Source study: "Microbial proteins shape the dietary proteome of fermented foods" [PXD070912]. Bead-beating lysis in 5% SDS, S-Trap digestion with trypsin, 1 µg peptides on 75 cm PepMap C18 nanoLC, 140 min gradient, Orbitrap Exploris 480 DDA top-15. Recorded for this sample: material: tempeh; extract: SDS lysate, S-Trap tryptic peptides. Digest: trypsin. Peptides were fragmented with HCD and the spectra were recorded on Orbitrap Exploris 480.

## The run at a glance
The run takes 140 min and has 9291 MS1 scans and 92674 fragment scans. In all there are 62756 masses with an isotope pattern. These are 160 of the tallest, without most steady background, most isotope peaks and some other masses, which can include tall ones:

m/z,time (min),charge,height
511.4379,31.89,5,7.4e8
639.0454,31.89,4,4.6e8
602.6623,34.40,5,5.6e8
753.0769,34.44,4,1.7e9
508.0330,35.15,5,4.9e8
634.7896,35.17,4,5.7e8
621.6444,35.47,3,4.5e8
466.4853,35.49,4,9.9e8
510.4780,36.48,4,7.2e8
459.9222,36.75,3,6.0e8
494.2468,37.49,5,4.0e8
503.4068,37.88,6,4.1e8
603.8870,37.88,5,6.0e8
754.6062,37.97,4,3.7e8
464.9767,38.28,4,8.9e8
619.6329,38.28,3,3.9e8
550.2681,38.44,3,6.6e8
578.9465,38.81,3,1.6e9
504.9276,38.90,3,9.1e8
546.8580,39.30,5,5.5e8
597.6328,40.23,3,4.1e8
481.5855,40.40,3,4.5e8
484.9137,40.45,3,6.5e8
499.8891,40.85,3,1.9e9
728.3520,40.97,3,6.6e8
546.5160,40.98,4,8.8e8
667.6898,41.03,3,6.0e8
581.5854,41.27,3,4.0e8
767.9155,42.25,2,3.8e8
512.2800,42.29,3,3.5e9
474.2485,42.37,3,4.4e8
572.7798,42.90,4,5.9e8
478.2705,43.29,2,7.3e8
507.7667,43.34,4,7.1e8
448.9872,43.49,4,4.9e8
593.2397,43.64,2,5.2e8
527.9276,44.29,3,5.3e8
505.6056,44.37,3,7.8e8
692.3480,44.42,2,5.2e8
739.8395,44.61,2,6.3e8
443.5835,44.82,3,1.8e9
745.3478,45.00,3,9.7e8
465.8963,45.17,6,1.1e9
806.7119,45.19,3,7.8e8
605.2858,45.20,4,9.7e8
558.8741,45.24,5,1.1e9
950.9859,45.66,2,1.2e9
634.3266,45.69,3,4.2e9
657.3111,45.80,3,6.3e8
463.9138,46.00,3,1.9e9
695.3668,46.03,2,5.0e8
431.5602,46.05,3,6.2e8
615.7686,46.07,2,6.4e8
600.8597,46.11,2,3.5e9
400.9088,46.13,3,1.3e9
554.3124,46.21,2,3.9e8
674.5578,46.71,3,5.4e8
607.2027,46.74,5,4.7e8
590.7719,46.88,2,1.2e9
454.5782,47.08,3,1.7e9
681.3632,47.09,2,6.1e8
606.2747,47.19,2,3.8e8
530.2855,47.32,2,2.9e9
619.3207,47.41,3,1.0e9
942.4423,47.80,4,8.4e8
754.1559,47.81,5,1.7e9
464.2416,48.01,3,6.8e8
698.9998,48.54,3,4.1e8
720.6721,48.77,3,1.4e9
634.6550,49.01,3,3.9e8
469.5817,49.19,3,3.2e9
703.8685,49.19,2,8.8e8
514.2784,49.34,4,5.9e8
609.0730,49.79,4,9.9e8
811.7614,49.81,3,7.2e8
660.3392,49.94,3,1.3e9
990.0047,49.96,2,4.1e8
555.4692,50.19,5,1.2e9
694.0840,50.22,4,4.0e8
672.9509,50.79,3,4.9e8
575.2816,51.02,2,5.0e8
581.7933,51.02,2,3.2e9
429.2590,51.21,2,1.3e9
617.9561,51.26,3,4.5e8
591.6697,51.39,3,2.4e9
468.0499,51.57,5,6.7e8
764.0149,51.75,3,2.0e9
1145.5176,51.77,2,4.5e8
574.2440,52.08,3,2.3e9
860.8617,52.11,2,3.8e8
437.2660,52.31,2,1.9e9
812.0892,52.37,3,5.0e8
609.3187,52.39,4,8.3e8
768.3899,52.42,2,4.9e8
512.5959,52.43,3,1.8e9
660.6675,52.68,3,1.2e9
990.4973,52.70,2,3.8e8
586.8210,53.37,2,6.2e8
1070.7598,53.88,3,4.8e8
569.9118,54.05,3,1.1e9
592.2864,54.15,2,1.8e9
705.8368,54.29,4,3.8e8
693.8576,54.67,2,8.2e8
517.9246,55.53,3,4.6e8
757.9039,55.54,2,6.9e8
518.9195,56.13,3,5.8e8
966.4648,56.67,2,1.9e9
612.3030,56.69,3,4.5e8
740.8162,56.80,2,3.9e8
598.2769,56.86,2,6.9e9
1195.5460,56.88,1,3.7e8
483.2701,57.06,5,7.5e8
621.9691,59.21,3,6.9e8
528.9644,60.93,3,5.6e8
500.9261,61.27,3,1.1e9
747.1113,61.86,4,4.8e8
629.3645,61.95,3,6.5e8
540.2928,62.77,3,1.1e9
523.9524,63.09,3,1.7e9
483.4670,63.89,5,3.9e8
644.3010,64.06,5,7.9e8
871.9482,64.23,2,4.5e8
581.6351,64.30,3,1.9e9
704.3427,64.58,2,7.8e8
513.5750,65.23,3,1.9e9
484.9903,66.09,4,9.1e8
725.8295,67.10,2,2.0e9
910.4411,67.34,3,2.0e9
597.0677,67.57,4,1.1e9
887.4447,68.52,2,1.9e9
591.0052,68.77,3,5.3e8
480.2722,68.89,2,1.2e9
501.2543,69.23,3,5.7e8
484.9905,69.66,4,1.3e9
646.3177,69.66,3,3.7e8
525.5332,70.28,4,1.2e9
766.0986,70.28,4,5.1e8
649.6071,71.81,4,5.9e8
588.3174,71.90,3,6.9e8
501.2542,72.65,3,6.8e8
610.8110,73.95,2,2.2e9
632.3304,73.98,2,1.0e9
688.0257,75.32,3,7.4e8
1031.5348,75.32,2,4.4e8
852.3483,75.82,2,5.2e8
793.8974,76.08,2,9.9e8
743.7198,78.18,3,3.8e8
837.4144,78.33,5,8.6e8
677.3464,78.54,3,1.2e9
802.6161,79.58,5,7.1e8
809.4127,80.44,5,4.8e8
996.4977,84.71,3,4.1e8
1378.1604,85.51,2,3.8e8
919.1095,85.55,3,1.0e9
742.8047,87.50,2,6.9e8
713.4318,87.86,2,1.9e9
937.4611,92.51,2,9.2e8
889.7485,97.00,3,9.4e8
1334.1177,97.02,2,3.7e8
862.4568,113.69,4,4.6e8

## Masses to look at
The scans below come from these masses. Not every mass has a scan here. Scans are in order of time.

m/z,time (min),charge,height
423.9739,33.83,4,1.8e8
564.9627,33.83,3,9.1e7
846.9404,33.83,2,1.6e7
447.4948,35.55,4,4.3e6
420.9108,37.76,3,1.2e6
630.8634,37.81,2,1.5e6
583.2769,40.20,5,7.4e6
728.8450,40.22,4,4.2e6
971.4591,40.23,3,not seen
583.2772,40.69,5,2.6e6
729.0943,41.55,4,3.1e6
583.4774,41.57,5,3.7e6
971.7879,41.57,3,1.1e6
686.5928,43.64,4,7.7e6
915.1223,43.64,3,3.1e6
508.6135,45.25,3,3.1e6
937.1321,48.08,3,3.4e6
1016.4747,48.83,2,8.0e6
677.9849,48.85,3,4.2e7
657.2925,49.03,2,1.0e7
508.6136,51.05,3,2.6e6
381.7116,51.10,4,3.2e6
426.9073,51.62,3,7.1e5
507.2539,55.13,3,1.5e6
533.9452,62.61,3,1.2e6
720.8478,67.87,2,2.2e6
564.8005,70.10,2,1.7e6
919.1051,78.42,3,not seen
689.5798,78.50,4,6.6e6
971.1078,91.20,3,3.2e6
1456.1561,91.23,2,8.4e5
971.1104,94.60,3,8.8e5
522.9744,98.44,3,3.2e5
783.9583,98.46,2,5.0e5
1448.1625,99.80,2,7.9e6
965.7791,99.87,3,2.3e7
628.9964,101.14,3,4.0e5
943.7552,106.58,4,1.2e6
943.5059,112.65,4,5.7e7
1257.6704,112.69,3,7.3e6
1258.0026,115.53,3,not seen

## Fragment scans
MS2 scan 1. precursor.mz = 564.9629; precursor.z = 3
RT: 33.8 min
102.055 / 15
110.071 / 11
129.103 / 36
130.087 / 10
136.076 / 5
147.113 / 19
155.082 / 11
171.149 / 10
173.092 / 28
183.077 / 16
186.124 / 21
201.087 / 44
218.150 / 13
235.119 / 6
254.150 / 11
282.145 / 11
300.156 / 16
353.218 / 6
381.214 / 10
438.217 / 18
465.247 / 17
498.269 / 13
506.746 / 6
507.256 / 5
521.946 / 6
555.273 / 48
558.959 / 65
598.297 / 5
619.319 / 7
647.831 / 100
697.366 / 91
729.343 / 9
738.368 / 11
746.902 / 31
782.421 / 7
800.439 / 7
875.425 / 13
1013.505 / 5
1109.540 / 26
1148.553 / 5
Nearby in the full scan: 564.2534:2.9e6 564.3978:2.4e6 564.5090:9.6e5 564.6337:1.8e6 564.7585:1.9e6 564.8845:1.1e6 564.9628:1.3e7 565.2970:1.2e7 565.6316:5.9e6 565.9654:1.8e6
Assignment: EAVVGKPHHEEVYAK [99%]
What each peak is: 647.831 y11++, 697.366 y12++, 558.959 precursor-H2O+++, 555.273 y9++, 201.087 b2+, 129.103 y1-H2O+, 746.902 y13++, 173.092 a2+, 1109.540 y9+, 186.124 GK internal, 147.113 y1+, 438.217 y7++, 465.247 y12+++, 300.156 b3+, 183.077 b2-H2O+, 102.055 a1+, 218.150 y2+, 498.269 y13+++, 875.425 y7+, 110.071 H immonium, 282.145 b3-H2O+, 738.368 y6+, 130.087 y1-NH3+, 381.214 y3+, 800.439 b8-H2O+, 782.421 y14++, 619.319 y10++, 506.746 y8++, 235.119 PH internal, 521.946 y14+++, 598.297 b11-H2O++, 136.076 Y immonium

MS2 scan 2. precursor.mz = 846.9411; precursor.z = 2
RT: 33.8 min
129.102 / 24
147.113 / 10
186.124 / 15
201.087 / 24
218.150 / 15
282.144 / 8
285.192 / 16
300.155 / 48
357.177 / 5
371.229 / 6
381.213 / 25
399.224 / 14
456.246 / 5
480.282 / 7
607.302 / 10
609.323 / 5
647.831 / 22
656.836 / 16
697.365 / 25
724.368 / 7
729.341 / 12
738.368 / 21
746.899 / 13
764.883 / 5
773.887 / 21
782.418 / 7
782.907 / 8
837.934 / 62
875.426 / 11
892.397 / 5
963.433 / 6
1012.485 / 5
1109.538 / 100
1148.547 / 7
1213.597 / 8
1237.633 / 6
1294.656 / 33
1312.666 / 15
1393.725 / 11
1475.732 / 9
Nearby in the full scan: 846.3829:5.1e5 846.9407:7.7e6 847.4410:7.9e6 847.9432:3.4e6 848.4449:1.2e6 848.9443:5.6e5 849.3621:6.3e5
Same neutral mass as scan 1, at another charge and at about the same time. Recurring here: scan 1's y3+, y6+, y7+, y9+, y11++, y12++, y13++ and y14++.
Assignment: EAVVGKPHHEEVYAK [99%]
What each peak is: 1109.538 y9+, 837.934 precursor-H2O++, 300.155 b3+, 1294.656 y11+, 381.213 y3+, 697.365 y12++, 201.087 b2+, 129.102 y1-H2O+, 647.831 y11++, 738.368 y6+, 773.887 b14++, 656.836 b12++, 285.192 VGK internal, 186.124 GK internal, 1312.666 b12+, 218.150 y2+, 399.224 b4+, 746.899 y13++, 875.426 y7+, 1393.725 y12+, 147.113 y1+, 607.302 b11++, 1475.732 b13+, 282.144 b3-H2O+, 1213.597 b11+, 480.282 y4+, 782.418 y14++, 1237.633 y10+, 371.229 a4+, 456.246 b5+, 764.883 b14-H2O++, 609.323 y5+, 1012.485 y8+

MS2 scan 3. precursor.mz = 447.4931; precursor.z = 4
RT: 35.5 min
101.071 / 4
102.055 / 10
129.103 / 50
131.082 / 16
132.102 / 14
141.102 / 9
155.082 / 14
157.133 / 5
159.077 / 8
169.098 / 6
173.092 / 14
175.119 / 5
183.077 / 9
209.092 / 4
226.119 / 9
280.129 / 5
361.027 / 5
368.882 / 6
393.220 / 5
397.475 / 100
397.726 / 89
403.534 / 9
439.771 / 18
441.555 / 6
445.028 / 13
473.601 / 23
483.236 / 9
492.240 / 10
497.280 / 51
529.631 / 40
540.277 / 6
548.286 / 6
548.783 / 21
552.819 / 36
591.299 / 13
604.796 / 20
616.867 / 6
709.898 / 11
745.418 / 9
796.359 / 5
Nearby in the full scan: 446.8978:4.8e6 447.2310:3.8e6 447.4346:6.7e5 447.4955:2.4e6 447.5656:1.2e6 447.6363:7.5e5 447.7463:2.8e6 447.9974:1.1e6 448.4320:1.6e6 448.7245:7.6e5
Assignment: EAPAGEKPEPVRTHLR [90%]
What each peak is: 397.475 y14++++, 397.726 y14++++ 13C, 497.280 y13+++, 529.631 y14+++, 552.819 y9++, 473.601 y12+++, 439.771 y7++, 173.092 a2+, 709.898 y12++, 102.055 a1+, 745.418 y13++, 226.119 PAG internal, 183.077 b2-H2O+, 616.867 y10++, 368.882 y9+++, 280.129 b3-H2O+, 175.119 y1+

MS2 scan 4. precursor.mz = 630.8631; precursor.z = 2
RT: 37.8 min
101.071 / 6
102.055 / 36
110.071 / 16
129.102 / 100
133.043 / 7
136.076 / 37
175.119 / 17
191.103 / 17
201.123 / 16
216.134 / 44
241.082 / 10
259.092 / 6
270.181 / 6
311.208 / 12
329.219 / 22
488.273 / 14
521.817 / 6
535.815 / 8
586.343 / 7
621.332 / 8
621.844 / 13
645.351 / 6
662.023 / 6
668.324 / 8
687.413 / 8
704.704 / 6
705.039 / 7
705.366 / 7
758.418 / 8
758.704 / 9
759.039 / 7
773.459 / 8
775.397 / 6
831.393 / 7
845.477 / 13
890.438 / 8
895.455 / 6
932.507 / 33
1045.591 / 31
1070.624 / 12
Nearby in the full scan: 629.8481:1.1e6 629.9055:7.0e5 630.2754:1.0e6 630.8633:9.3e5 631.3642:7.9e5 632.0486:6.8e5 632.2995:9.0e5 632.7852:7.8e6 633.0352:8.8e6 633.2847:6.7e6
Assignment: SKLSSAAKPTVTA [99%]
What each peak is: 216.134 b2+, 932.507 y10+, 1045.591 y11+, 329.219 b3+, 191.103 y2+, 201.123 LS internal, 488.273 y5+, 845.477 y9+, 1070.624 b11+, 311.208 b3-H2O+, 535.815 b11++, 687.413 y7+, 773.459 b8+, 586.343 b12++, 645.351 b7+

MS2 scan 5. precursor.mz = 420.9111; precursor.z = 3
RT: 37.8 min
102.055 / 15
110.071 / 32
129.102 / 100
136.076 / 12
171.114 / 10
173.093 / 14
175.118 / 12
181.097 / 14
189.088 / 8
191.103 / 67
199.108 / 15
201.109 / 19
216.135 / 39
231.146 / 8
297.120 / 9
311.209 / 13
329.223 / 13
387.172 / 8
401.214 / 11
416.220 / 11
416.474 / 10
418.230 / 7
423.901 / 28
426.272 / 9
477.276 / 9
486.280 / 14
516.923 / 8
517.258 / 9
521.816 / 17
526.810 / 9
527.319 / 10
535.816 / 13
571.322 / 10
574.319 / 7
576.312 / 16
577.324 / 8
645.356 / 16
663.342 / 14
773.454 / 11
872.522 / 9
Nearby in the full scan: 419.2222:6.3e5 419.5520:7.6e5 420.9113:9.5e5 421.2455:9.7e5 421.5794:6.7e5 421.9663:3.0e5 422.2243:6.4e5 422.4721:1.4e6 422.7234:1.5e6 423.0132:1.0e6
Same neutral mass as scan 4, at another charge and at about the same time. Shared peaks include that scan's b2+, b3+, b7+, b8+, b11++ and y2+.
Assignment: SKLSSAAKPTVTA [99%]
What each peak is: 191.103 y2+, 216.135 b2+, 645.356 b7+, 199.108 b2-NH3+, 486.280 b10++, 173.093 y2-H2O+, 329.223 b3+, 535.816 b11++, 311.209 b3-H2O+, 773.454 b8+, 426.272 KPTV internal, 477.276 b10-H2O++, 526.810 b11-H2O++, 574.319 b6+

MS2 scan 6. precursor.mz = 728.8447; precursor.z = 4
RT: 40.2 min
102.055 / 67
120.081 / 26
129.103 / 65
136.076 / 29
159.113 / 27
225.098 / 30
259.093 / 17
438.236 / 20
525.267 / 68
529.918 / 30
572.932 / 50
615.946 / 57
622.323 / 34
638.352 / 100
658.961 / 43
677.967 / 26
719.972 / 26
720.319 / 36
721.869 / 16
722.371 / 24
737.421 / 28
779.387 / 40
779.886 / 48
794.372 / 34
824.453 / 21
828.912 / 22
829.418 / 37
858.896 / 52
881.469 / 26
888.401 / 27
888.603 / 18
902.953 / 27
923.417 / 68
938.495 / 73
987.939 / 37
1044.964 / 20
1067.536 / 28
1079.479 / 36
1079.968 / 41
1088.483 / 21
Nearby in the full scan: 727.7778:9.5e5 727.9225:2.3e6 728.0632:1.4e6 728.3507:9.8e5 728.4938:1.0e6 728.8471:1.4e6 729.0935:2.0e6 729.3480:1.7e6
Assignment: SHGGRKQGQHQQEEEEEGGSVLSGFSK [90%]
What each peak is: 638.352 y6+, 938.495 y10+, 525.267 y5+, 923.417 b16++, 102.055 E immonium, 129.103 y1-H2O+, 615.946 b16+++, 858.896 b15++, 572.932 b15+++, 658.961 b17+++, 1079.968 b20-NH3++, 987.939 b17++, 1079.479 b20-H2O++, 794.372 b14++, 225.098 b2+, 529.918 b14+++, 737.421 y7+, 1067.536 y11+, 881.469 y9+, 120.081 F immonium, 677.967 b18+++, 1088.483 b20++, 824.453 y8+, 438.236 y4+, 1044.964 b19++, 259.093 EE internal

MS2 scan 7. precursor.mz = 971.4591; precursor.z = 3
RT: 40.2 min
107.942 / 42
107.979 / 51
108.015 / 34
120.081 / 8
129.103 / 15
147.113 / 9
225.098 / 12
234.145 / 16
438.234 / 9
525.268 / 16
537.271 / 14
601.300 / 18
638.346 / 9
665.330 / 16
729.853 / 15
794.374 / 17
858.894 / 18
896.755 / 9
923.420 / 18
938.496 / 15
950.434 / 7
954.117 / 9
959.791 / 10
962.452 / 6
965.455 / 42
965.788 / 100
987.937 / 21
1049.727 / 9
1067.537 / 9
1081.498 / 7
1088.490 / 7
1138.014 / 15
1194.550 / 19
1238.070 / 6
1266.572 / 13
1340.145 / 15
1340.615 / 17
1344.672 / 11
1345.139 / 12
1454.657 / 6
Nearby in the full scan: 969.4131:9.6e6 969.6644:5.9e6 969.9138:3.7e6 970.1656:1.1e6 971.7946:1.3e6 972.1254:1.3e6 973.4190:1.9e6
The same neutral mass as scan 6, in a different charge state and at about the same time. Shared peaks include scan 6's b15++, b16++, b17++, y4+, y5+, y6+, y10+ and y11+.
Assignment: SHGGRKQGQHQQEEEEEGGSVLSGFSK [99%]
What each peak is: 965.788 precursor-NH3+++, 965.455 precursor-H2O+++, 987.937 b17++, 1194.550 b22++, 923.420 b16++, 858.894 b15++, 601.300 b11++, 794.374 b14++, 234.145 y2+, 525.268 y5+, 665.330 b12++, 1138.014 b21++, 729.853 b13++, 129.103 y1-H2O+, 938.496 y10+, 537.271 b10++, 1266.572 b24++, 225.098 b2+, 438.234 y4+, 896.755 y25+++, 638.346 y6+, 1067.537 y11+, 147.113 y1+, 120.081 F immonium, 1081.498 y20++, 1238.070 b23++, 1454.657 y14+

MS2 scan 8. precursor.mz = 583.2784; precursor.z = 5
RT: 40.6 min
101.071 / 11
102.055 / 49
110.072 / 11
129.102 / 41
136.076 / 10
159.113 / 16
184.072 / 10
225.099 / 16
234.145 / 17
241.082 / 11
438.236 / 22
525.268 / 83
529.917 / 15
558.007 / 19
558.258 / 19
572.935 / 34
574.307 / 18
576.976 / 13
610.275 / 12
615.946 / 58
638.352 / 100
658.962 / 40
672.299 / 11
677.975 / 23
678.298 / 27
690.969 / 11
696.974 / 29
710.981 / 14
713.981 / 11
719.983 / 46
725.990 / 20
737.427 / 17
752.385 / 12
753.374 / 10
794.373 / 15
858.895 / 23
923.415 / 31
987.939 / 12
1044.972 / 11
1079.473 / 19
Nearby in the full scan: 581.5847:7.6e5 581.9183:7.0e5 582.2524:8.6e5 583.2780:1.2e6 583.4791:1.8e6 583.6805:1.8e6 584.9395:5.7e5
The same neutral mass as scan 7, in a different charge state and at about the same time. Shared peaks include that scan's b14++, b15++, b16++, b17++, y2+, y4+, y5+ and y6+.
Assignment: SHGGRKQGQHQQEEEEEGGSVLSGFSK [90%]
What each peak is: 638.352 y6+, 525.268 y5+, 615.946 b16+++, 102.055 E immonium, 129.102 y1-H2O+, 658.962 b17+++, 572.935 b15+++, 923.415 b16++, 696.974 b19+++, 677.975 b18+++, 858.895 b15++, 438.236 y4+, 725.990 b20+++, 1079.473 b20-H2O++, 234.145 y2+, 737.427 y7+, 225.099 b2+, 794.373 b14++, 529.917 b14+++, 987.939 b17++, 110.072 H immonium, 101.071 Q immonium

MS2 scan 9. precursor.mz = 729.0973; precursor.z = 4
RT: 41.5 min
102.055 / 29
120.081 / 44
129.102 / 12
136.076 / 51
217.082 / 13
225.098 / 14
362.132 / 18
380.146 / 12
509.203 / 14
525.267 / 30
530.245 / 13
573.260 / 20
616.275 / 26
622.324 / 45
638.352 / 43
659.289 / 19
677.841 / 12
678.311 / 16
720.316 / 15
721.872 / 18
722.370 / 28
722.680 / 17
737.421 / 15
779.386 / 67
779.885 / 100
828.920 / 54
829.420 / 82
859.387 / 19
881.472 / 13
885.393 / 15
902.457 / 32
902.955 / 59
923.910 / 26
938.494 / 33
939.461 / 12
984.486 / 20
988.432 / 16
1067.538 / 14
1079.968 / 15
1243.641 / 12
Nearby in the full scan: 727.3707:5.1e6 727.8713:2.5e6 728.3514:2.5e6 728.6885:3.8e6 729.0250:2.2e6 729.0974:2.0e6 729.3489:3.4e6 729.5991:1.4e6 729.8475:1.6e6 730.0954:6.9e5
Assignment: SHGGRKQGQHQ(deam)QEEEEEGGSVLSGFSK [20%]; else SHGGRKQGQHQQ(deam)EEEEEGGSVLSGFSK [20%]; else SHGGRKQ(deam)GQHQQEEEEEGGSVLSGFSK [20%]; else SHGGRKQGQ(deam)HQQEEEEEGGSVLSGFSK [20%]; else something unlisted [20%]
Too few site-determining ions to place the modification firmly.
What each peak is for the leading candidate: 120.081 F immonium, 638.352 y6+, 938.494 y10+, 525.267 y5+, 102.055 E immonium, 616.275 b16+++, 923.910 b16++, 573.260 b15+++, 859.387 b15++, 659.289 b17+++, 988.432 b17++, 737.421 y7+, 1079.968 b20-H2O++, 225.098 b2+, 1067.538 y11+, 530.245 b14+++, 881.472 y9+, 129.102 y1-H2O+

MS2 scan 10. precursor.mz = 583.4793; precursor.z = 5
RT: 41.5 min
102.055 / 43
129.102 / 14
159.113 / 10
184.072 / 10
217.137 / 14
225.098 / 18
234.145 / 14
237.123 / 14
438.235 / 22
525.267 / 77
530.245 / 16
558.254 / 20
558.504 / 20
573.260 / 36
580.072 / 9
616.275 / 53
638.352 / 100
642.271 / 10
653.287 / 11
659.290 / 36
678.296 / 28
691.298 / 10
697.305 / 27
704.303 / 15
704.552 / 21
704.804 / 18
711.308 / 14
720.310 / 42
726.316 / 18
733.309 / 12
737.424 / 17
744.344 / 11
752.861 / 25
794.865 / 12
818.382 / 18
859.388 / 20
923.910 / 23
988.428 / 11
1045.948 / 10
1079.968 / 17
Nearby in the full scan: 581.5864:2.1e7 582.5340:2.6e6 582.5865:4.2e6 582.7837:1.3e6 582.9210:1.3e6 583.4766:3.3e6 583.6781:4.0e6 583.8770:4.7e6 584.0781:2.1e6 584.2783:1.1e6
Assignment: SHGGRKQGQHQ(deam)QEEEEEGGSVLSGFSK [25%]; else SHGGRKQGQHQQ(deam)EEEEEGGSVLSGFSK [20%]; else SHGGRKQ(deam)GQHQQEEEEEGGSVLSGFSK [20%]; else SHGGRKQGQ(deam)HQQEEEEEGGSVLSGFSK [20%]; else something unlisted [15%]
Too few site-determining ions to place the modification firmly.
What each peak is for the leading candidate: 638.352 y6+, 525.267 y5+, 616.275 b16+++, 102.055 E immonium, 573.260 b15+++, 659.290 b17+++, 678.296 b18+++, 697.305 b19+++, 923.910 b16++, 438.235 y4+, 859.388 b15++, 726.316 b20+++, 225.098 b2+, 1079.968 b20-H2O++, 737.424 y7+, 530.245 b14+++, 129.102 y1-H2O+, 234.145 y2+, 794.865 b14++, 988.428 b17++, 580.072 precursor-NH3^5

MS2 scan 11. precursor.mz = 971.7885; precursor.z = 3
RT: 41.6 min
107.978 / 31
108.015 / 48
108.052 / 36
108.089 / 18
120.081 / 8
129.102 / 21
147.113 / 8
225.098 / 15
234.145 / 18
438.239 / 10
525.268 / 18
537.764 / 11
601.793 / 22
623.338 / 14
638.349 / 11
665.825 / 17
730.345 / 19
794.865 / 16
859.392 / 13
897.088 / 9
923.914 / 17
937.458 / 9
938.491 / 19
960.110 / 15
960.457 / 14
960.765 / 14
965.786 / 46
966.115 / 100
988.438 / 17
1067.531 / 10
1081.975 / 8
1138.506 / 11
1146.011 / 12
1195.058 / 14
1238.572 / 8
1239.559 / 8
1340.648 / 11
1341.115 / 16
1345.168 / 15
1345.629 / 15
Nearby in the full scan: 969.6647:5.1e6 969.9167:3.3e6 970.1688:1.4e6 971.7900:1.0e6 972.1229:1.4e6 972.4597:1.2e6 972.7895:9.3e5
Relative to scan 8, this peptide measures about 0.99 Da heavier. The peaks in common include that scan's b2+, y2+, y4+, y5+ and y6+. Shifted by that mass, divided by the ion's charge: scan 8's b14++ to 794.865, b15++ to 859.392, b16++ to 923.914, b17++ to 988.438.
Assignment: SHGGRKQGQ(deam)HQQEEEEEGGSVLSGFSK [85%]; else SHGGRKQ(deam)GQHQQEEEEEGGSVLSGFSK [10%]
Too few site-determining ions to place the modification firmly.
What each peak is for the leading candidate: 966.115 precursor-NH3+++, 965.786 precursor-H2O+++, 601.793 b11++, 129.102 y1-H2O+, 730.345 b13++, 938.491 y10+, 234.145 y2+, 525.268 y5+, 665.825 b12++, 988.438 b17++, 923.914 b16++, 794.865 b14++, 225.098 b2+, 1195.058 b22++, 623.338 b6+, 859.392 b15++, 1146.011 y21++, 1138.506 b21++, 638.349 y6+, 537.764 b10++, 438.239 y4+, 1067.531 y11+, 897.088 y25+++, 937.458 b9+, 147.113 y1+, 120.081 F immonium, 1238.572 b23++, 1081.975 y20++

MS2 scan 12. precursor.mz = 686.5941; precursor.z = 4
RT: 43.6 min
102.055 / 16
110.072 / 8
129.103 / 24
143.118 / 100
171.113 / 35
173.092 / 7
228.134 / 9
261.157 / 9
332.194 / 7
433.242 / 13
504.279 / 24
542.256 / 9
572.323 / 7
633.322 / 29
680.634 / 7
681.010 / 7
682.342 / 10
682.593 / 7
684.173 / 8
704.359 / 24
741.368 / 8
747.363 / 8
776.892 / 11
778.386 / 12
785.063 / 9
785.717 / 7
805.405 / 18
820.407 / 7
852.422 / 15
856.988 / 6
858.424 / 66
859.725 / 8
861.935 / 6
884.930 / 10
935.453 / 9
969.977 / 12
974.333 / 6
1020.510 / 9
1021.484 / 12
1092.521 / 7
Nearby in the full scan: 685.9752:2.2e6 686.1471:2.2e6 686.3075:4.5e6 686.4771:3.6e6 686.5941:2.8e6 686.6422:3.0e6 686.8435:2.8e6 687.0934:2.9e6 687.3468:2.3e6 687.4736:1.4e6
Assignment: AVGYLSGKKEETKEMASETAEATANK [99%]
What each peak is: 143.118 a2+, 858.424 y24+++, 171.113 b2+, 633.322 y6+, 504.279 b5+, 129.103 y1-H2O+, 704.359 y7+, 805.405 y8+, 102.055 E immonium, 433.242 y4+, 969.977 b18++, 1021.484 y10+, 682.342 precursor-NH3++++, 785.063 y22+++, 228.134 b3+, 261.157 y2+, 1020.510 b19++, 747.363 b21+++, 173.092 TA internal, 1092.521 y11+, 682.593 precursor-NH3++++ 13C, 332.194 y3+, 861.935 b16++

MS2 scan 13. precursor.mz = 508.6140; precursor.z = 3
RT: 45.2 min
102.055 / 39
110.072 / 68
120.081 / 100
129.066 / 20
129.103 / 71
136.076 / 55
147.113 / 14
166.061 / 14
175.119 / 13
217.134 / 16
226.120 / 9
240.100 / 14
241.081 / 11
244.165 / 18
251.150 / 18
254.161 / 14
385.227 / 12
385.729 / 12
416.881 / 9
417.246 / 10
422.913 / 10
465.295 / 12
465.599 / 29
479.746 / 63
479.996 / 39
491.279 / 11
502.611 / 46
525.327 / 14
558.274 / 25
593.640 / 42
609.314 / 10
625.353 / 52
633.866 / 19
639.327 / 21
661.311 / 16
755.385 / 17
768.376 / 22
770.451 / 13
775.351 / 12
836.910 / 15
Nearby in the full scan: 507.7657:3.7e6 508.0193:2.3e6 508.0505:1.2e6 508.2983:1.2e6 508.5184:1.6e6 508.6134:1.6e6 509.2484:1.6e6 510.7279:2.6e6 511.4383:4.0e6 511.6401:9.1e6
Assignment: EQPRPFPFPRPR [75%]; else something unlisted [25%]
What each peak is: 120.081 F immonium, 625.353 y10-NH3++, 502.611 precursor-H2O+++, 102.055 a1+, 465.599 y11+++, 633.866 y10++, 755.385 b6+, 240.100 b2-H2O+, 254.161 y2-H2O+, 525.327 y4+, 175.119 y1+, 385.227 y6++, 241.081 b2-NH3+, 422.913 y10+++

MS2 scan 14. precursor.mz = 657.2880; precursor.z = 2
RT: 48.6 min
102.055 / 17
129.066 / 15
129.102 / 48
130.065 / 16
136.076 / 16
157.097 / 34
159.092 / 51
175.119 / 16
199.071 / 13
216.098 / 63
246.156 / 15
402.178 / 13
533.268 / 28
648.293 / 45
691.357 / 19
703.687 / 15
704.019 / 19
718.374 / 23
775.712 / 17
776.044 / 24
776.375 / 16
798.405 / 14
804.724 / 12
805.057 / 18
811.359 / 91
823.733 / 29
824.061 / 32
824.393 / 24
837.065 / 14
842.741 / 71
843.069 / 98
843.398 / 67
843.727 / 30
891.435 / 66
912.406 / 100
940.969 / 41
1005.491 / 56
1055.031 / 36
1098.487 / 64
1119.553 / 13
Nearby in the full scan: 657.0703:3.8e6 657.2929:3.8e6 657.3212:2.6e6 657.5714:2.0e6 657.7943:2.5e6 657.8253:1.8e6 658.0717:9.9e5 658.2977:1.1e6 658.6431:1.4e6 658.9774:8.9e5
Assignment: TNWTYDSAEAR [99%]
What each peak is: 912.406 y8+, 811.359 y7+, 1098.487 y9+, 216.098 b2+, 159.092 W immonium, 648.293 y6+, 533.268 y5+, 102.055 E immonium, 175.119 y1+, 136.076 Y immonium, 246.156 y2+, 199.071 b2-NH3+, 402.178 b3+

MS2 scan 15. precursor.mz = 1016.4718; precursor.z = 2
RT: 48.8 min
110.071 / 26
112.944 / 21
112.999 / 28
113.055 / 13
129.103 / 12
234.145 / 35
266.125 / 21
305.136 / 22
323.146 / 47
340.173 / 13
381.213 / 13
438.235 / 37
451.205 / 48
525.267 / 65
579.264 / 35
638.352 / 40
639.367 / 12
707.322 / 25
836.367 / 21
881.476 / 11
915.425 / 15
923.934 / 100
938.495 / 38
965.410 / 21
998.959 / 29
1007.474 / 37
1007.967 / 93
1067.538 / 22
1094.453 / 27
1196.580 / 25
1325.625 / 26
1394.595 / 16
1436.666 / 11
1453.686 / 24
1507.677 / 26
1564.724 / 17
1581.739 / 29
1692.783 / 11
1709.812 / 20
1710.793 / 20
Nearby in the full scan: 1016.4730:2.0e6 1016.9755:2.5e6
Assignment: GQHQQQEEEGGSVLSGFSK [99%]
What each peak is: 923.934 y17++, 1007.967 precursor-NH3++, 525.267 y5+, 451.205 b4+, 323.146 b3+, 638.352 y6+, 938.495 y10+, 438.235 y4+, 1007.474 precursor-H2O++, 234.145 y2+, 579.264 b5+, 1581.739 y15+, 1094.453 b9+, 1325.625 y13+, 110.071 H immonium, 1507.677 b14+, 707.322 b6+, 1196.580 y12+, 1453.686 y14+, 305.136 b3-H2O+, 1067.538 y11+, 836.367 b7+, 266.125 QH internal, 965.410 b8+, 1709.812 y16+, 1564.724 y15-NH3+, 1394.595 b13+, 915.425 y17-NH3++, 381.213 y3+, 129.103 y1-H2O+, 1692.783 y16-NH3+, 1436.666 y14-NH3+, 881.476 y9+

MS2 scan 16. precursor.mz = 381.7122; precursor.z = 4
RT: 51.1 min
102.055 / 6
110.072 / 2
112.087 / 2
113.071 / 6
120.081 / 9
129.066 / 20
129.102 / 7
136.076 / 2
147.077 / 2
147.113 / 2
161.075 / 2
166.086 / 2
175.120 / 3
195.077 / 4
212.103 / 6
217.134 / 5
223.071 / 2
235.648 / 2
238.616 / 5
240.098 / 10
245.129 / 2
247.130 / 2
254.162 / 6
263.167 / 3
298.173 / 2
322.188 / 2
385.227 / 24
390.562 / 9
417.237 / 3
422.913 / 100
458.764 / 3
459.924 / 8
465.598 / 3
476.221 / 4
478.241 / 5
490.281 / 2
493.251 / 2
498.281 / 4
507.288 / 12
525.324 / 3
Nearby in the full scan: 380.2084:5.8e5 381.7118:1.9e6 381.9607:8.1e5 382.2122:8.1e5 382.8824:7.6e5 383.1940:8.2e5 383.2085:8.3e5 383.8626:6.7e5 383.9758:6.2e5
Assignment: EQPRPFPFPRPR [99%]
What each peak is: 422.913 y10+++, 385.227 y6++, 507.288 y8++, 240.098 b2-H2O+, 390.562 y9+++, 120.081 F immonium, 102.055 a1+, 254.162 y2-H2O+, 217.134 PF-CO internal, 498.281 PRPF internal, 525.324 y4+, 458.764 y7++, 263.167 y4++, 175.120 y1+, 465.598 y11+++, 245.129 PF internal, 112.087 R-NH3 immonium, 493.251 b4-H2O+, 247.130 b4-H2O++

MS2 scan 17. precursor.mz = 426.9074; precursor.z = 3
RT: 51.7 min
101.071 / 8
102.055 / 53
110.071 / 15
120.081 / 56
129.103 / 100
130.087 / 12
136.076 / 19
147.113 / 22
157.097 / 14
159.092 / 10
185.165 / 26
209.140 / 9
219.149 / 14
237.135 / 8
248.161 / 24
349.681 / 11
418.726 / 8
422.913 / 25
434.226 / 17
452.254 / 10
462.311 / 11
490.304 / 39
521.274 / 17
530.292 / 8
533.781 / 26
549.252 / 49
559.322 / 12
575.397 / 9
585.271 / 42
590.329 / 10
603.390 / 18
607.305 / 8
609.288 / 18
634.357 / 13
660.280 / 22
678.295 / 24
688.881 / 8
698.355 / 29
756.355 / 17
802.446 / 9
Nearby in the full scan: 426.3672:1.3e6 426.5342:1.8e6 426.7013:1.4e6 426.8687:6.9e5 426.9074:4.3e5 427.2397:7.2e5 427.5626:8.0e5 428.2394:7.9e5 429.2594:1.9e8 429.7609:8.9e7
Assignment: VLYTDKDVLGR [90%]
What each peak is: 533.781 y9++, 185.165 a2+, 136.076 Y immonium, 559.322 y5+, 452.254 y8++, 590.329 y10++, 802.446 y7+
Likely also present: KITFLEDGETK (3+, m/z 427.56): 147.113 y1+, 248.161 y2+, 434.226 y4+, 490.304 b4+, 549.252 y5+, 603.390 b5+, 678.295 y6+

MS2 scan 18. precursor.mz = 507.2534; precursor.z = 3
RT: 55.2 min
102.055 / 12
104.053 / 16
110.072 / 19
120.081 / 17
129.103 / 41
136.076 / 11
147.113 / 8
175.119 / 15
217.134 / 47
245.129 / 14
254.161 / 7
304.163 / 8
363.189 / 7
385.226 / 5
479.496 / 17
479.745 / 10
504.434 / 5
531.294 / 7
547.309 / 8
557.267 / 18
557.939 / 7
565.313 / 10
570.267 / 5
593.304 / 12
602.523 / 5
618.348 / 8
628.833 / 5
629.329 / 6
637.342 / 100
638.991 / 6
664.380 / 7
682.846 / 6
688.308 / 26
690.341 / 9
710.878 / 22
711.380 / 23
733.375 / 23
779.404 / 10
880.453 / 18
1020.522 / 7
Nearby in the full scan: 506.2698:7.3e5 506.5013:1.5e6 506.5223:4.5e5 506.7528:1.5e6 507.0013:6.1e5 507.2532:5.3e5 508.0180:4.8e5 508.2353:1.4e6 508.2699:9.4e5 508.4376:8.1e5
Assignment: GRDVEMVDAALSEK [99%]
What each peak is: 129.103 y1-H2O+, 688.308 b6+, 733.375 y7+, 557.267 b5+, 104.053 M immonium, 102.055 E immonium, 547.309 y5+, 147.113 y1+, 618.348 y6+, 363.189 y3+

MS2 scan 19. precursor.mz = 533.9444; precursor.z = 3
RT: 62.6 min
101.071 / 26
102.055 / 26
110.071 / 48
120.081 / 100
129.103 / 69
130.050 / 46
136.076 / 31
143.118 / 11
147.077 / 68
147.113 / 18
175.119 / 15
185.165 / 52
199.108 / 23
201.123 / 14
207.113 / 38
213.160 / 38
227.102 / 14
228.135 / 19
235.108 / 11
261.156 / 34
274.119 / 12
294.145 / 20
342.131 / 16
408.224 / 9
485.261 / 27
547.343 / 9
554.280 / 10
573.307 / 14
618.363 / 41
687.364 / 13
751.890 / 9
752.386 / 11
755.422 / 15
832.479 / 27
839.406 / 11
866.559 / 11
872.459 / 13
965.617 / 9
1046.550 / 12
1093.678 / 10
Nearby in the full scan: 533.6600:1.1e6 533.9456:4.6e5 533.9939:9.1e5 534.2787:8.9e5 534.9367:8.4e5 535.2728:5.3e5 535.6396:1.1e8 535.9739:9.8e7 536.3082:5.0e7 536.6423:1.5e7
Assignment: PEDIVYQHPLFGGK [99%]
What each peak is: 120.081 F immonium, 129.103 y1-H2O+, 185.165 IV-CO internal, 110.071 H immonium, 618.363 y6+, 213.160 IV internal, 261.156 y3+, 136.076 Y immonium, 102.055 E immonium, 101.071 Q immonium, 199.108 a2+, 147.113 y1+, 342.131 b3+, 755.422 y7+, 227.102 b2+, 573.307 y10++, 687.364 y12++, 1046.550 y9+, 752.386 y13++ 13C, 554.280 b5+, 751.890 y13++, 408.224 y4+

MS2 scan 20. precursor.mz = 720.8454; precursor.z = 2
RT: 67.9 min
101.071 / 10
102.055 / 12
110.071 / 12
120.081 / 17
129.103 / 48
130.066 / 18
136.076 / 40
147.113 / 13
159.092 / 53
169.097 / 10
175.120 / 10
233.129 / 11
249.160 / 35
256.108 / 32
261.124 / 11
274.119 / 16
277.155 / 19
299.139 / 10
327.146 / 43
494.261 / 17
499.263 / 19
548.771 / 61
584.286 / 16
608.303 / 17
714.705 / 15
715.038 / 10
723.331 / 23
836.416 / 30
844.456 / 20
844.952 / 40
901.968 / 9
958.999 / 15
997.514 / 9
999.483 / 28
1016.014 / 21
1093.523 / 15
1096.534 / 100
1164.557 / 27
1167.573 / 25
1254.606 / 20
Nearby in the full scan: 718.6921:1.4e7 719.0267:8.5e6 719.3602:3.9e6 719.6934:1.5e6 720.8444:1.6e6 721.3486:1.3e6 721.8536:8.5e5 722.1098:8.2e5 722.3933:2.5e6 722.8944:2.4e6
Assignment: WSAPYIDNPSYK [99%]
What each peak is: 1096.534 y9+, 548.771 y9++, 159.092 W immonium, 129.103 y1-H2O+, 327.146 b3-H2O+, 136.076 Y immonium, 249.160 YI-CO internal, 256.108 b2-H2O+, 836.416 y7+, 999.483 y8+, 1167.573 y10+, 723.331 y6+, 1254.606 y11+, 277.155 YI internal, 608.303 y5+, 494.261 y4+, 274.119 b2+, 584.286 y10++, 147.113 y1+, 233.129 PY-CO internal, 261.124 PY internal, 169.097 AP internal

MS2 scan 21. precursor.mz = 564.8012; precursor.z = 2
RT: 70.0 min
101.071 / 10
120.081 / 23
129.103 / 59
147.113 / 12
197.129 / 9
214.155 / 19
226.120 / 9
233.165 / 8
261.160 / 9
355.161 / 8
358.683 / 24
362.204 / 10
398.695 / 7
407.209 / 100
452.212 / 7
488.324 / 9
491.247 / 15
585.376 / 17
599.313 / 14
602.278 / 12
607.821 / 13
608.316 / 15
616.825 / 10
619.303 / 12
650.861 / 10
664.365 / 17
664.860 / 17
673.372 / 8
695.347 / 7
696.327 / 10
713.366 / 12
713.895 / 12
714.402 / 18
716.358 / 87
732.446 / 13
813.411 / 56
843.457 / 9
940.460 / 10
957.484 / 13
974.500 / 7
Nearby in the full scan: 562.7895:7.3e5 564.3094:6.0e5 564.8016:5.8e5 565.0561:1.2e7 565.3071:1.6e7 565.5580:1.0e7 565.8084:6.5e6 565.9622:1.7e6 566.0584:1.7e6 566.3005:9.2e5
Assignment: (ac)-AATEEPILSR [85%]; else GLNEPIEVEK at M+1 [10%]
The fragments do not clearly separate these candidates.
What each peak is for the leading candidate: 714.402 y6+, 585.376 y5+, 488.324 y4+, 843.457 y7+
Likely also present: QIKNNNPFKFLVPPQESQK (4+, m/z 564.81): 147.113 y1+, 362.204 y3+, 491.247 y4+, 619.303 y5+, 716.358 y6+, 813.411 y7+

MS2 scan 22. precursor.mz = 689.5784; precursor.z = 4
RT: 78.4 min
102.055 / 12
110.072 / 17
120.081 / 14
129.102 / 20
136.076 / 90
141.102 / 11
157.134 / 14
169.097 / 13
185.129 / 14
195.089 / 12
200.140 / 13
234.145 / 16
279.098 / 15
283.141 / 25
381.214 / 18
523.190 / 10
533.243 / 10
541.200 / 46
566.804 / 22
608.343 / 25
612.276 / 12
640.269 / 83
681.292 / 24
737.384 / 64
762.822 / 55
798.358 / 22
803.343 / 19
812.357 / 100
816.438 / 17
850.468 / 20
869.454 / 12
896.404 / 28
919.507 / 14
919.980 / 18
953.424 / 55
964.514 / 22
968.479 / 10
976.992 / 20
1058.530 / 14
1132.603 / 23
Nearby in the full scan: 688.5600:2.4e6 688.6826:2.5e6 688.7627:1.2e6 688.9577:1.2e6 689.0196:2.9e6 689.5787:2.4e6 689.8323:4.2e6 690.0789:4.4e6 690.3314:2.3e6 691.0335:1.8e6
Assignment: HGSDSGVYDTEGRYVPANIENIFSK [99%]
What each peak is: 812.357 b15++, 136.076 Y immonium, 640.269 b7+, 737.384 y6+, 762.822 b14++, 953.424 b18++, 541.200 b6+, 896.404 b17++, 283.141 PAN internal, 608.343 y5+, 681.292 b13++, 1132.603 y10+, 964.514 y8+, 566.804 y10++, 976.992 y17++, 850.468 y7+, 129.102 y1-H2O+, 381.214 y3+, 110.072 H immonium, 234.145 y2+, 279.098 YD internal, 120.081 F immonium, 1058.530 y18++, 169.097 PA internal, 612.276 a7+, 195.089 b2+, 102.055 E immonium, 141.102 PA-CO internal, 523.190 b6-H2O+, 968.479 y17-NH3++

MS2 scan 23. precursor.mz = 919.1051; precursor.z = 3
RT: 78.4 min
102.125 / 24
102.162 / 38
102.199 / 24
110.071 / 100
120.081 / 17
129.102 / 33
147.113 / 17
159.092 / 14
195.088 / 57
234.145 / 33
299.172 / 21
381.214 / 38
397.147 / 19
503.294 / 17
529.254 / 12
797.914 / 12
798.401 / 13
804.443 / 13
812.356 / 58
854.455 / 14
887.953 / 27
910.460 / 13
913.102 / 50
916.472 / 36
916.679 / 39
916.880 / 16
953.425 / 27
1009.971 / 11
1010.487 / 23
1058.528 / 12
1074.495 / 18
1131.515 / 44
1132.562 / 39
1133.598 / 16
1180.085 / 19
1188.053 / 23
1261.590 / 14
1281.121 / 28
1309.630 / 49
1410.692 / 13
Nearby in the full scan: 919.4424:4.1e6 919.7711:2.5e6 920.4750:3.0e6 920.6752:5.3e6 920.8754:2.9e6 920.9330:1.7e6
The same neutral mass as scan 22, in a different charge state and at about the same time. The peaks in common include that scan's b2+, b15++, b18++, y2+, y3+ and y18++.
Assignment: HGSDSGVYDTEGRYVPANIENIFSK [99%]
What each peak is: 110.071 H immonium, 812.356 b15++, 195.088 b2+, 913.102 precursor-H2O+++, 1309.630 y24++, 1131.515 b21++, 381.214 y3+, 234.145 y2+, 129.102 y1-H2O+, 1281.121 y23++, 953.425 b18++, 1188.053 b22++, 299.172 ANI internal, 397.147 b4+, 1180.085 y21++, 1074.495 b20++, 120.081 F immonium, 147.113 y1+, 1261.590 b23++, 804.443 y14++, 910.460 y16-H2O++, 1058.528 y18++, 1009.971 b19++

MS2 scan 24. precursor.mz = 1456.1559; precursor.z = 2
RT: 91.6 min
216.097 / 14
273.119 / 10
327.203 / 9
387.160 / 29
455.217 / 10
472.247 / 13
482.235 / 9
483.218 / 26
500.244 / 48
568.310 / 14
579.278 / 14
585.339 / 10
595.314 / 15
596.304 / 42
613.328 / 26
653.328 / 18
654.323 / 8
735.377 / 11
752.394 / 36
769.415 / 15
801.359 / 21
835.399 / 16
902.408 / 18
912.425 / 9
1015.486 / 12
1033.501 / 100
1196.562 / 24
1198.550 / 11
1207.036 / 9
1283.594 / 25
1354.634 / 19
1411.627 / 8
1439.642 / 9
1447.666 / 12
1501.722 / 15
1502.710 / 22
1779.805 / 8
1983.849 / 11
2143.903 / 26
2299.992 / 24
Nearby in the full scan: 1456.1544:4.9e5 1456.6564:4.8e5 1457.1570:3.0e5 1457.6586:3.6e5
Assignment: NTGNLLGVC(cam)GM(ox)NYFASYPTKEESETL [90%]
What each peak is: 1033.501 y9+, 500.244 b5+, 596.304 b6-NH3+, 752.394 b8-NH3+, 387.160 b4+, 613.328 b6+, 483.218 b5-NH3+, 1283.594 y11+, 1196.562 y10+, 1354.634 y12+, 653.328 b7-NH3+, 835.399 y7+, 595.314 b6-H2O+, 769.415 b8+, 216.097 b2+, 472.247 a5+, 1015.486 y9-H2O+, 273.119 b3+, 327.203 PTK internal, 482.235 b5-H2O+, 912.425 b9-NH3+

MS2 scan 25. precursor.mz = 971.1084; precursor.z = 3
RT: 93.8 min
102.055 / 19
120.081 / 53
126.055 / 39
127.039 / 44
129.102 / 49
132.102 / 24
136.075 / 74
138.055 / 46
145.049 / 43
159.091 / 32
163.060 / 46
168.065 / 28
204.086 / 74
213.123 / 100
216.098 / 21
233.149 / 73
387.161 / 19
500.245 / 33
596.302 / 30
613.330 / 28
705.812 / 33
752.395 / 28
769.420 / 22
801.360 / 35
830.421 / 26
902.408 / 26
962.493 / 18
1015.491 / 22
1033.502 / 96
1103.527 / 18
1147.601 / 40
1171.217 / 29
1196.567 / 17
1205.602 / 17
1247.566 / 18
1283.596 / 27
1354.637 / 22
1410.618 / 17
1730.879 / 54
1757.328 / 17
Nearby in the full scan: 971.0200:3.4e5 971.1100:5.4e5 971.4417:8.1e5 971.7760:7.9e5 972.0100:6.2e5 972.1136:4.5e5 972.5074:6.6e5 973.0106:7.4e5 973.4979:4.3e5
Same neutral mass as scan 24, in a different charge state, but 2 min later. The peaks in common include scan 24's b4+, b5+, b6+, b8+, y9+, y10+, y11+ and y12+.
Assignment: NTGNLLGVC(cam)GM(ox)NYFASYPTKEESETL [99%]
What each peak is: 1033.502 y9+, 136.075 Y immonium, 233.149 y2+, 120.081 F immonium, 500.245 b5+, 596.302 b6-NH3+, 613.330 b6+, 752.395 b8-NH3+, 1283.596 y11+, 132.102 y1+, 1354.637 y12+, 1015.491 y9-H2O+, 769.420 b8+, 216.098 b2+, 387.161 b4+, 102.055 E immonium, 1196.567 y10+, 1410.618 b13+

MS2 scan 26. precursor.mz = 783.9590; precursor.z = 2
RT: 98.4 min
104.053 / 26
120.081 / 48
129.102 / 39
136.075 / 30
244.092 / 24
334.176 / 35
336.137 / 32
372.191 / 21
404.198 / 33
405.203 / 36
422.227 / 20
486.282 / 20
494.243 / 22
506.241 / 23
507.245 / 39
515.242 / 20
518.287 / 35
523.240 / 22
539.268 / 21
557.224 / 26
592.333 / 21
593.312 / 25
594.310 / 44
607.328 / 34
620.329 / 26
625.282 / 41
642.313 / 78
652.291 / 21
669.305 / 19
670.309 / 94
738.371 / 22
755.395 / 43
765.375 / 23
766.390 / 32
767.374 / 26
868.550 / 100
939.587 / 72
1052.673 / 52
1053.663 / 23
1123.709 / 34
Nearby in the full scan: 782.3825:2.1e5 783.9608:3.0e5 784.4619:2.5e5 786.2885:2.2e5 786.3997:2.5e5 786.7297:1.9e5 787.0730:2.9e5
Assignment: LSNEALAPLVEVALK [90%]
What each peak is: 868.550 y8+, 939.587 y9+, 1052.673 y10+, 129.102 y1-H2O+, 1123.709 y11+, 515.242 b5+

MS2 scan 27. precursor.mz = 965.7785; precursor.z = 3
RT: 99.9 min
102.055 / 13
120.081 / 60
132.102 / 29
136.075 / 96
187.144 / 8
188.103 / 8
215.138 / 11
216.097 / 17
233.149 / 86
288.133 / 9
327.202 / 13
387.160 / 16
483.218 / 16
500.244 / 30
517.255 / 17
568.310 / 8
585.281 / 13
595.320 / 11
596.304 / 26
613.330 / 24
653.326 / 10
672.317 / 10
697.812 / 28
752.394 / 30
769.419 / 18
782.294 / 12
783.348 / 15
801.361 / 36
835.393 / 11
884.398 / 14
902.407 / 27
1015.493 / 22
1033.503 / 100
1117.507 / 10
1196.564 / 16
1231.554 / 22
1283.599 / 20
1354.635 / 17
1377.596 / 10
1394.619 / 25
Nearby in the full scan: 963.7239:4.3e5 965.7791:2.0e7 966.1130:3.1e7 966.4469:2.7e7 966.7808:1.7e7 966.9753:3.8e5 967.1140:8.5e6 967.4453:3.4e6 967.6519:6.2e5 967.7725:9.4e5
Relative to scan 24, the neutral mass is about 15.98 Da lighter. The peaks in common include that scan's b4+, b5+, b6+, b8+, y9+, y10+, y11+ and y12+.
Assignment: NTGNLLGVC(cam)GMNYFASYPTKEESETL [99%]
What each peak is: 1033.503 y9+, 136.075 Y immonium, 233.149 y2+, 120.081 F immonium, 500.244 b5+, 752.394 b8-NH3+, 132.102 y1+, 596.304 b6-NH3+, 1394.619 b13+, 613.330 b6+, 1231.554 b12+, 1015.493 y9-H2O+, 1283.599 y11+, 769.419 b8+, 216.097 b2+, 517.255 y9++, 1354.635 y12+, 387.160 b4+, 483.218 b5-NH3+, 1196.564 y10+, 327.202 PTK internal, 102.055 E immonium, 595.320 b6-H2O+, 215.138 y2-H2O+, 653.326 b7-NH3+, 1117.507 b11+, 672.317 PTKEES internal, 1377.596 b13-NH3+, 188.103 a2+

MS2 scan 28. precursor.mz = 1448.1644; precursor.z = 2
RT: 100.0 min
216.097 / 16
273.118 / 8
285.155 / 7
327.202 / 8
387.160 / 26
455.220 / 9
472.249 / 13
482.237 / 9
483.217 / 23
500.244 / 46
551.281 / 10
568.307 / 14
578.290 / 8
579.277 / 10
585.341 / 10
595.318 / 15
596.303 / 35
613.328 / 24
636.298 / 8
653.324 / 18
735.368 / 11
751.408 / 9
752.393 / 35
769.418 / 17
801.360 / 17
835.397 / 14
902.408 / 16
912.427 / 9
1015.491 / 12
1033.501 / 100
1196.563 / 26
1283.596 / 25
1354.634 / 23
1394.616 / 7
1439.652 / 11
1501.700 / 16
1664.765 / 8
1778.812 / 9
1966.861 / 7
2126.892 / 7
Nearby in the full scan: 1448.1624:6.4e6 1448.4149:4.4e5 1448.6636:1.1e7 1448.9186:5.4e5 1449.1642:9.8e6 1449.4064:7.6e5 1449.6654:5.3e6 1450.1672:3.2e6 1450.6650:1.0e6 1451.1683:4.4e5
Same neutral mass as scan 27, in a different charge state and at about the same time. The peaks in common include scan 27's b5+, b6+, b8+, b13+, y9+, y10+, y11+ and y12+.
Assignment: NTGNLLGVC(cam)GMNYFASYPTKEESETL [99%]
What each peak is: 1033.501 y9+, 500.244 b5+, 596.303 b6-NH3+, 752.393 b8-NH3+, 1196.563 y10+, 387.160 b4+, 1283.596 y11+, 613.328 b6+, 1354.634 y12+, 483.217 b5-NH3+, 653.324 b7-NH3+, 769.418 b8+, 216.097 b2+, 1501.700 y13+, 595.318 b6-H2O+, 835.397 y7+, 472.249 a5+, 1015.491 y9-H2O+, 1439.652 precursor-NH3++, 751.408 b8-H2O+, 912.427 b9-NH3+, 482.237 b5-H2O+, 1778.812 y15+, 273.118 b3+, 327.202 PTK internal, 1664.765 y14+, 2126.892 y18+, 285.155 GNL internal, 1394.616 b13+, 1966.861 y17+

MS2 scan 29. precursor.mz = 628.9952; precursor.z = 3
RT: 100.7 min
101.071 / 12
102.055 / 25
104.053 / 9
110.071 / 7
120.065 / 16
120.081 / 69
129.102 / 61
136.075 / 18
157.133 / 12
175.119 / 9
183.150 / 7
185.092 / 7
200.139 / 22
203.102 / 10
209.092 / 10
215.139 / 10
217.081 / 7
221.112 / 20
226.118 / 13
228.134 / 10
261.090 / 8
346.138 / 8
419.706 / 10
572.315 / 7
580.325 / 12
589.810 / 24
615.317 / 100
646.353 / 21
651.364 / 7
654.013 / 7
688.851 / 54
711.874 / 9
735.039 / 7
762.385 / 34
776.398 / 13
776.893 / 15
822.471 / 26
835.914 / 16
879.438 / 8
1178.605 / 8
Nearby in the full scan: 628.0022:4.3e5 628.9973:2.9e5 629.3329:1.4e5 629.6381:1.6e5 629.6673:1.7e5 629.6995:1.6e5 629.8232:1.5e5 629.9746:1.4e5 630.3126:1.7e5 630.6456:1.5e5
Assignment: ALKTHN(deam)GDIVGAIMELTT [75%]; else something unlisted [25%]
What each peak is: 102.055 y1-H2O+, 589.810 b12++, 646.353 b13++, 221.112 y2+, 120.065 y1+, 776.893 b15++ 13C, 776.398 b15++, 157.133 a2+, 228.134 VGA internal, 203.102 y2-H2O+, 419.706 b8++, 711.874 b14++, 104.053 M immonium, 1178.605 b12+, 110.071 H immonium

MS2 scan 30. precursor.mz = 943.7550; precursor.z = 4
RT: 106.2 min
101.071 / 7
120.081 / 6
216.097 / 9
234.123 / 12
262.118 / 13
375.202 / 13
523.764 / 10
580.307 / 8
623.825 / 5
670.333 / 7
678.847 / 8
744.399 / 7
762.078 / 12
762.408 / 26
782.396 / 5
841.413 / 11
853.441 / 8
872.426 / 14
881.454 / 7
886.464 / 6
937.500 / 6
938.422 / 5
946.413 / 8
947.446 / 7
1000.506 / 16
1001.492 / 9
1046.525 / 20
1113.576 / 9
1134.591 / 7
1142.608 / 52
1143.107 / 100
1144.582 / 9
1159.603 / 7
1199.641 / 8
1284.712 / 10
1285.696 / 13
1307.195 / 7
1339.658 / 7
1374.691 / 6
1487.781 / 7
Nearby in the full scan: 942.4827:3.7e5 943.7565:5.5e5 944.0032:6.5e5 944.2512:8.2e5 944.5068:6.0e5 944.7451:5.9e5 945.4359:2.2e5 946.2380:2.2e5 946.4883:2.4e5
Assignment: NFLAGSKDNVISQIPSQVQELAFPGSAKDIEN(deam)LIK [75%]; else NFLAGSKDNVISQIPSQVQ(deam)ELAFPGSAKDIENLIK [5%]; else something unlisted [20%]
Too few site-determining ions to place the modification firmly.
What each peak is for the leading candidate: 1143.107 y21++, 762.408 y21+++, 1046.525 b10+, 375.202 b3+, 1285.696 y12+, 262.118 b2+, 234.123 a2+, 523.764 b10++, 216.097 SQ internal, 1199.641 y22++, 580.307 b11++, 678.847 b13-H2O++, 101.071 Q immonium, 1487.781 b14+, 947.446 b9+, 1307.195 y24++, 1134.591 y21-NH3++, 744.399 b14++, 1159.603 b11+, 120.081 F immonium, 937.500 y17++, 1374.691 b13+, 623.825 b12++

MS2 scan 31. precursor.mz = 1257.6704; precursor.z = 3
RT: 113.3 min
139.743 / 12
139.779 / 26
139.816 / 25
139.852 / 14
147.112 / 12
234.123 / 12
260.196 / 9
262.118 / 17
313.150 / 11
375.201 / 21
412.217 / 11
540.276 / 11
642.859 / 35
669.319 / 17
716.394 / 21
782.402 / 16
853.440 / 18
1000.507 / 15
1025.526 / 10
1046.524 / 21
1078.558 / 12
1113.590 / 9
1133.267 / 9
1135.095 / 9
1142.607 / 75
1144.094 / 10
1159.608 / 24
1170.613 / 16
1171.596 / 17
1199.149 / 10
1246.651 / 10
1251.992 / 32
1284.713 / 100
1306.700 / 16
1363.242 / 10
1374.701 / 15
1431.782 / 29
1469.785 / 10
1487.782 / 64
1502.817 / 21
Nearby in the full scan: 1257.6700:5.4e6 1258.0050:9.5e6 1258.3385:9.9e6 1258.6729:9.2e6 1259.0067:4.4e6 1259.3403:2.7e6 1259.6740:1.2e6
Assignment: NFLAGSKDNVISQIPSQVQELAFPGSAKDIENLIK [90%]
What each peak is: 1284.713 y12+, 1142.607 y21++, 1487.782 b14+, 642.859 y12++, 1251.992 precursor-NH3+++, 1431.782 y13+, 1159.608 b11+, 1502.817 y14+, 375.201 b3+, 716.394 y13++, 1046.524 b10+, 262.118 b2+, 669.319 PSQVQE internal, 1306.700 y24++, 1170.613 b22++, 1374.701 b13+, 234.123 a2+, 147.112 y1+, 1078.558 b20++, 412.217 PSQV internal, 313.150 PSQ internal, 540.276 PSQVQ internal, 1199.149 y22++, 1246.651 b12+, 1363.242 y25++, 1469.785 y27++, 260.196 y2+, 1135.095 b21++

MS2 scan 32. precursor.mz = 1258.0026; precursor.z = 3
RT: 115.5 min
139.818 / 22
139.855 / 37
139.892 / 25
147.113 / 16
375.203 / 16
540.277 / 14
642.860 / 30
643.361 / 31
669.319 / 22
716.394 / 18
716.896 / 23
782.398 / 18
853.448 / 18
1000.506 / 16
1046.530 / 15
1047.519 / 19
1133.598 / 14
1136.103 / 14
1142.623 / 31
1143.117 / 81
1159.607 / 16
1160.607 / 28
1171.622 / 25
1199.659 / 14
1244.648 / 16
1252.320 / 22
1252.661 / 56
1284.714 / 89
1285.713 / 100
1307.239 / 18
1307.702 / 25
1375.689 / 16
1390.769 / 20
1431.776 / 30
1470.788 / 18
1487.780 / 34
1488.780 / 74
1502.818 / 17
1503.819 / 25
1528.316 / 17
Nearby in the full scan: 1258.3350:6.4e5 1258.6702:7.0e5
Assignment: NFLAGSKDNVISQ(deam)IPSQVQELAFPGSAKDIENLIK [45%]; else NFLAGSKDN(deam)VISQIPSQVQELAFPGSAKDIENLIK [15%]; else NFLAGSKDNVISQIPSQVQ(deam)ELAFPGSAKDIENLIK [10%]; else NFLAGSKDNVISQIPSQ(deam)VQELAFPGSAKDIENLIK [10%]; else something unlisted [20%]
Too few site-determining ions to place the modification firmly.
What each peak is for the leading candidate: 1285.713 y12+ 13C, 1284.714 y12+, 1143.117 y21++ 13C, 1488.780 b14+, 1252.661 precursor-NH3+++ 13C, 1142.623 y21++, 643.361 y12++ 13C, 1431.776 y13+, 642.860 y12++, 1503.819 y14+ 13C, 716.896 y13++ 13C, 669.319 PSQVQE internal, 1252.320 precursor-NH3+++, 716.394 y13++, 1502.818 y14+, 1375.689 b13+, 1159.607 b11+, 147.113 y1+, 1244.648 b23++, 375.203 b3+, 1046.530 b10+, 540.277 PSQVQ internal, 1133.598 y21-H2O++

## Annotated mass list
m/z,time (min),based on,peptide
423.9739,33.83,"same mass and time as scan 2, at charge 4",EAVVGKPHHEEVYAK
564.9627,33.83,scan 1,EAVVGKPHHEEVYAK
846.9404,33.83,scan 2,EAVVGKPHHEEVYAK
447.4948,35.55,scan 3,EAPAGEKPEPVRTHLR
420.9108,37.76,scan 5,SKLSSAAKPTVTA
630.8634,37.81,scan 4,SKLSSAAKPTVTA
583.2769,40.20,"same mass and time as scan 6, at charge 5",SHGGRKQGQHQQEEEEEGGSVLSGFSK
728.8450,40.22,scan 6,SHGGRKQGQHQQEEEEEGGSVLSGFSK
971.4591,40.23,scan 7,SHGGRKQGQHQQEEEEEGGSVLSGFSK
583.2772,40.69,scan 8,SHGGRKQGQHQQEEEEEGGSVLSGFSK
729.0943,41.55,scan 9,SHGGRKQGQHQ(deam)QEEEEEGGSVLSGFSK (only a guess)
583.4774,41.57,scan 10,SHGGRKQGQHQ(deam)QEEEEEGGSVLSGFSK (site uncertain)
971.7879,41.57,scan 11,SHGGRKQGQ(deam)HQQEEEEEGGSVLSGFSK (site uncertain)
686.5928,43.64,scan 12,AVGYLSGKKEETKEMASETAEATANK
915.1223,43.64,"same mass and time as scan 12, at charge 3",AVGYLSGKKEETKEMASETAEATANK
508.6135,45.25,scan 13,EQPRPFPFPRPR (uncertain)
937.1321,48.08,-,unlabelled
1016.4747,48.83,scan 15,GQHQQQEEEGGSVLSGFSK
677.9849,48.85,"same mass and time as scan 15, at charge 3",GQHQQQEEEGGSVLSGFSK
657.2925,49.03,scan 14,TNWTYDSAEAR
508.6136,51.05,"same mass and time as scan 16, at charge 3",EQPRPFPFPRPR
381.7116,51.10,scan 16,EQPRPFPFPRPR
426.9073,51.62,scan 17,VLYTDKDVLGR
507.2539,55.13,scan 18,GRDVEMVDAALSEK
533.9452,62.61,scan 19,PEDIVYQHPLFGGK
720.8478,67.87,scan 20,WSAPYIDNPSYK
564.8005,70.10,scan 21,(ac)-AATEEPILSR
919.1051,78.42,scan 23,HGSDSGVYDTEGRYVPANIENIFSK
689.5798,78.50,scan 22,HGSDSGVYDTEGRYVPANIENIFSK
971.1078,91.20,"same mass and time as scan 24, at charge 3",NTGNLLGVC(cam)GM(ox)NYFASYPTKEESETL
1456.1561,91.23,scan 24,NTGNLLGVC(cam)GM(ox)NYFASYPTKEESETL
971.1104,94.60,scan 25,NTGNLLGVC(cam)GM(ox)NYFASYPTKEESETL
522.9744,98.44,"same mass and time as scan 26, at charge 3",LSNEALAPLVEVALK
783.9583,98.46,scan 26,LSNEALAPLVEVALK
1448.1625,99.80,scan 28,NTGNLLGVC(cam)GMNYFASYPTKEESETL
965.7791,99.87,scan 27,NTGNLLGVC(cam)GMNYFASYPTKEESETL
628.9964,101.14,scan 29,ALKTHN(deam)GDIVGAIMELTT (uncertain)
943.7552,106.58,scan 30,NFLAGSKDNVISQIPSQVQELAFPGSAKDIEN(deam)LIK (uncertain)
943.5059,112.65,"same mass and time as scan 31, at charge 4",NFLAGSKDNVISQIPSQVQELAFPGSAKDIENLIK
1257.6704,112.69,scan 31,NFLAGSKDNVISQIPSQVQELAFPGSAKDIENLIK
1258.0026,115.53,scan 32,NFLAGSKDNVISQ(deam)IPSQVQELAFPGSAKDIENLIK (only a guess)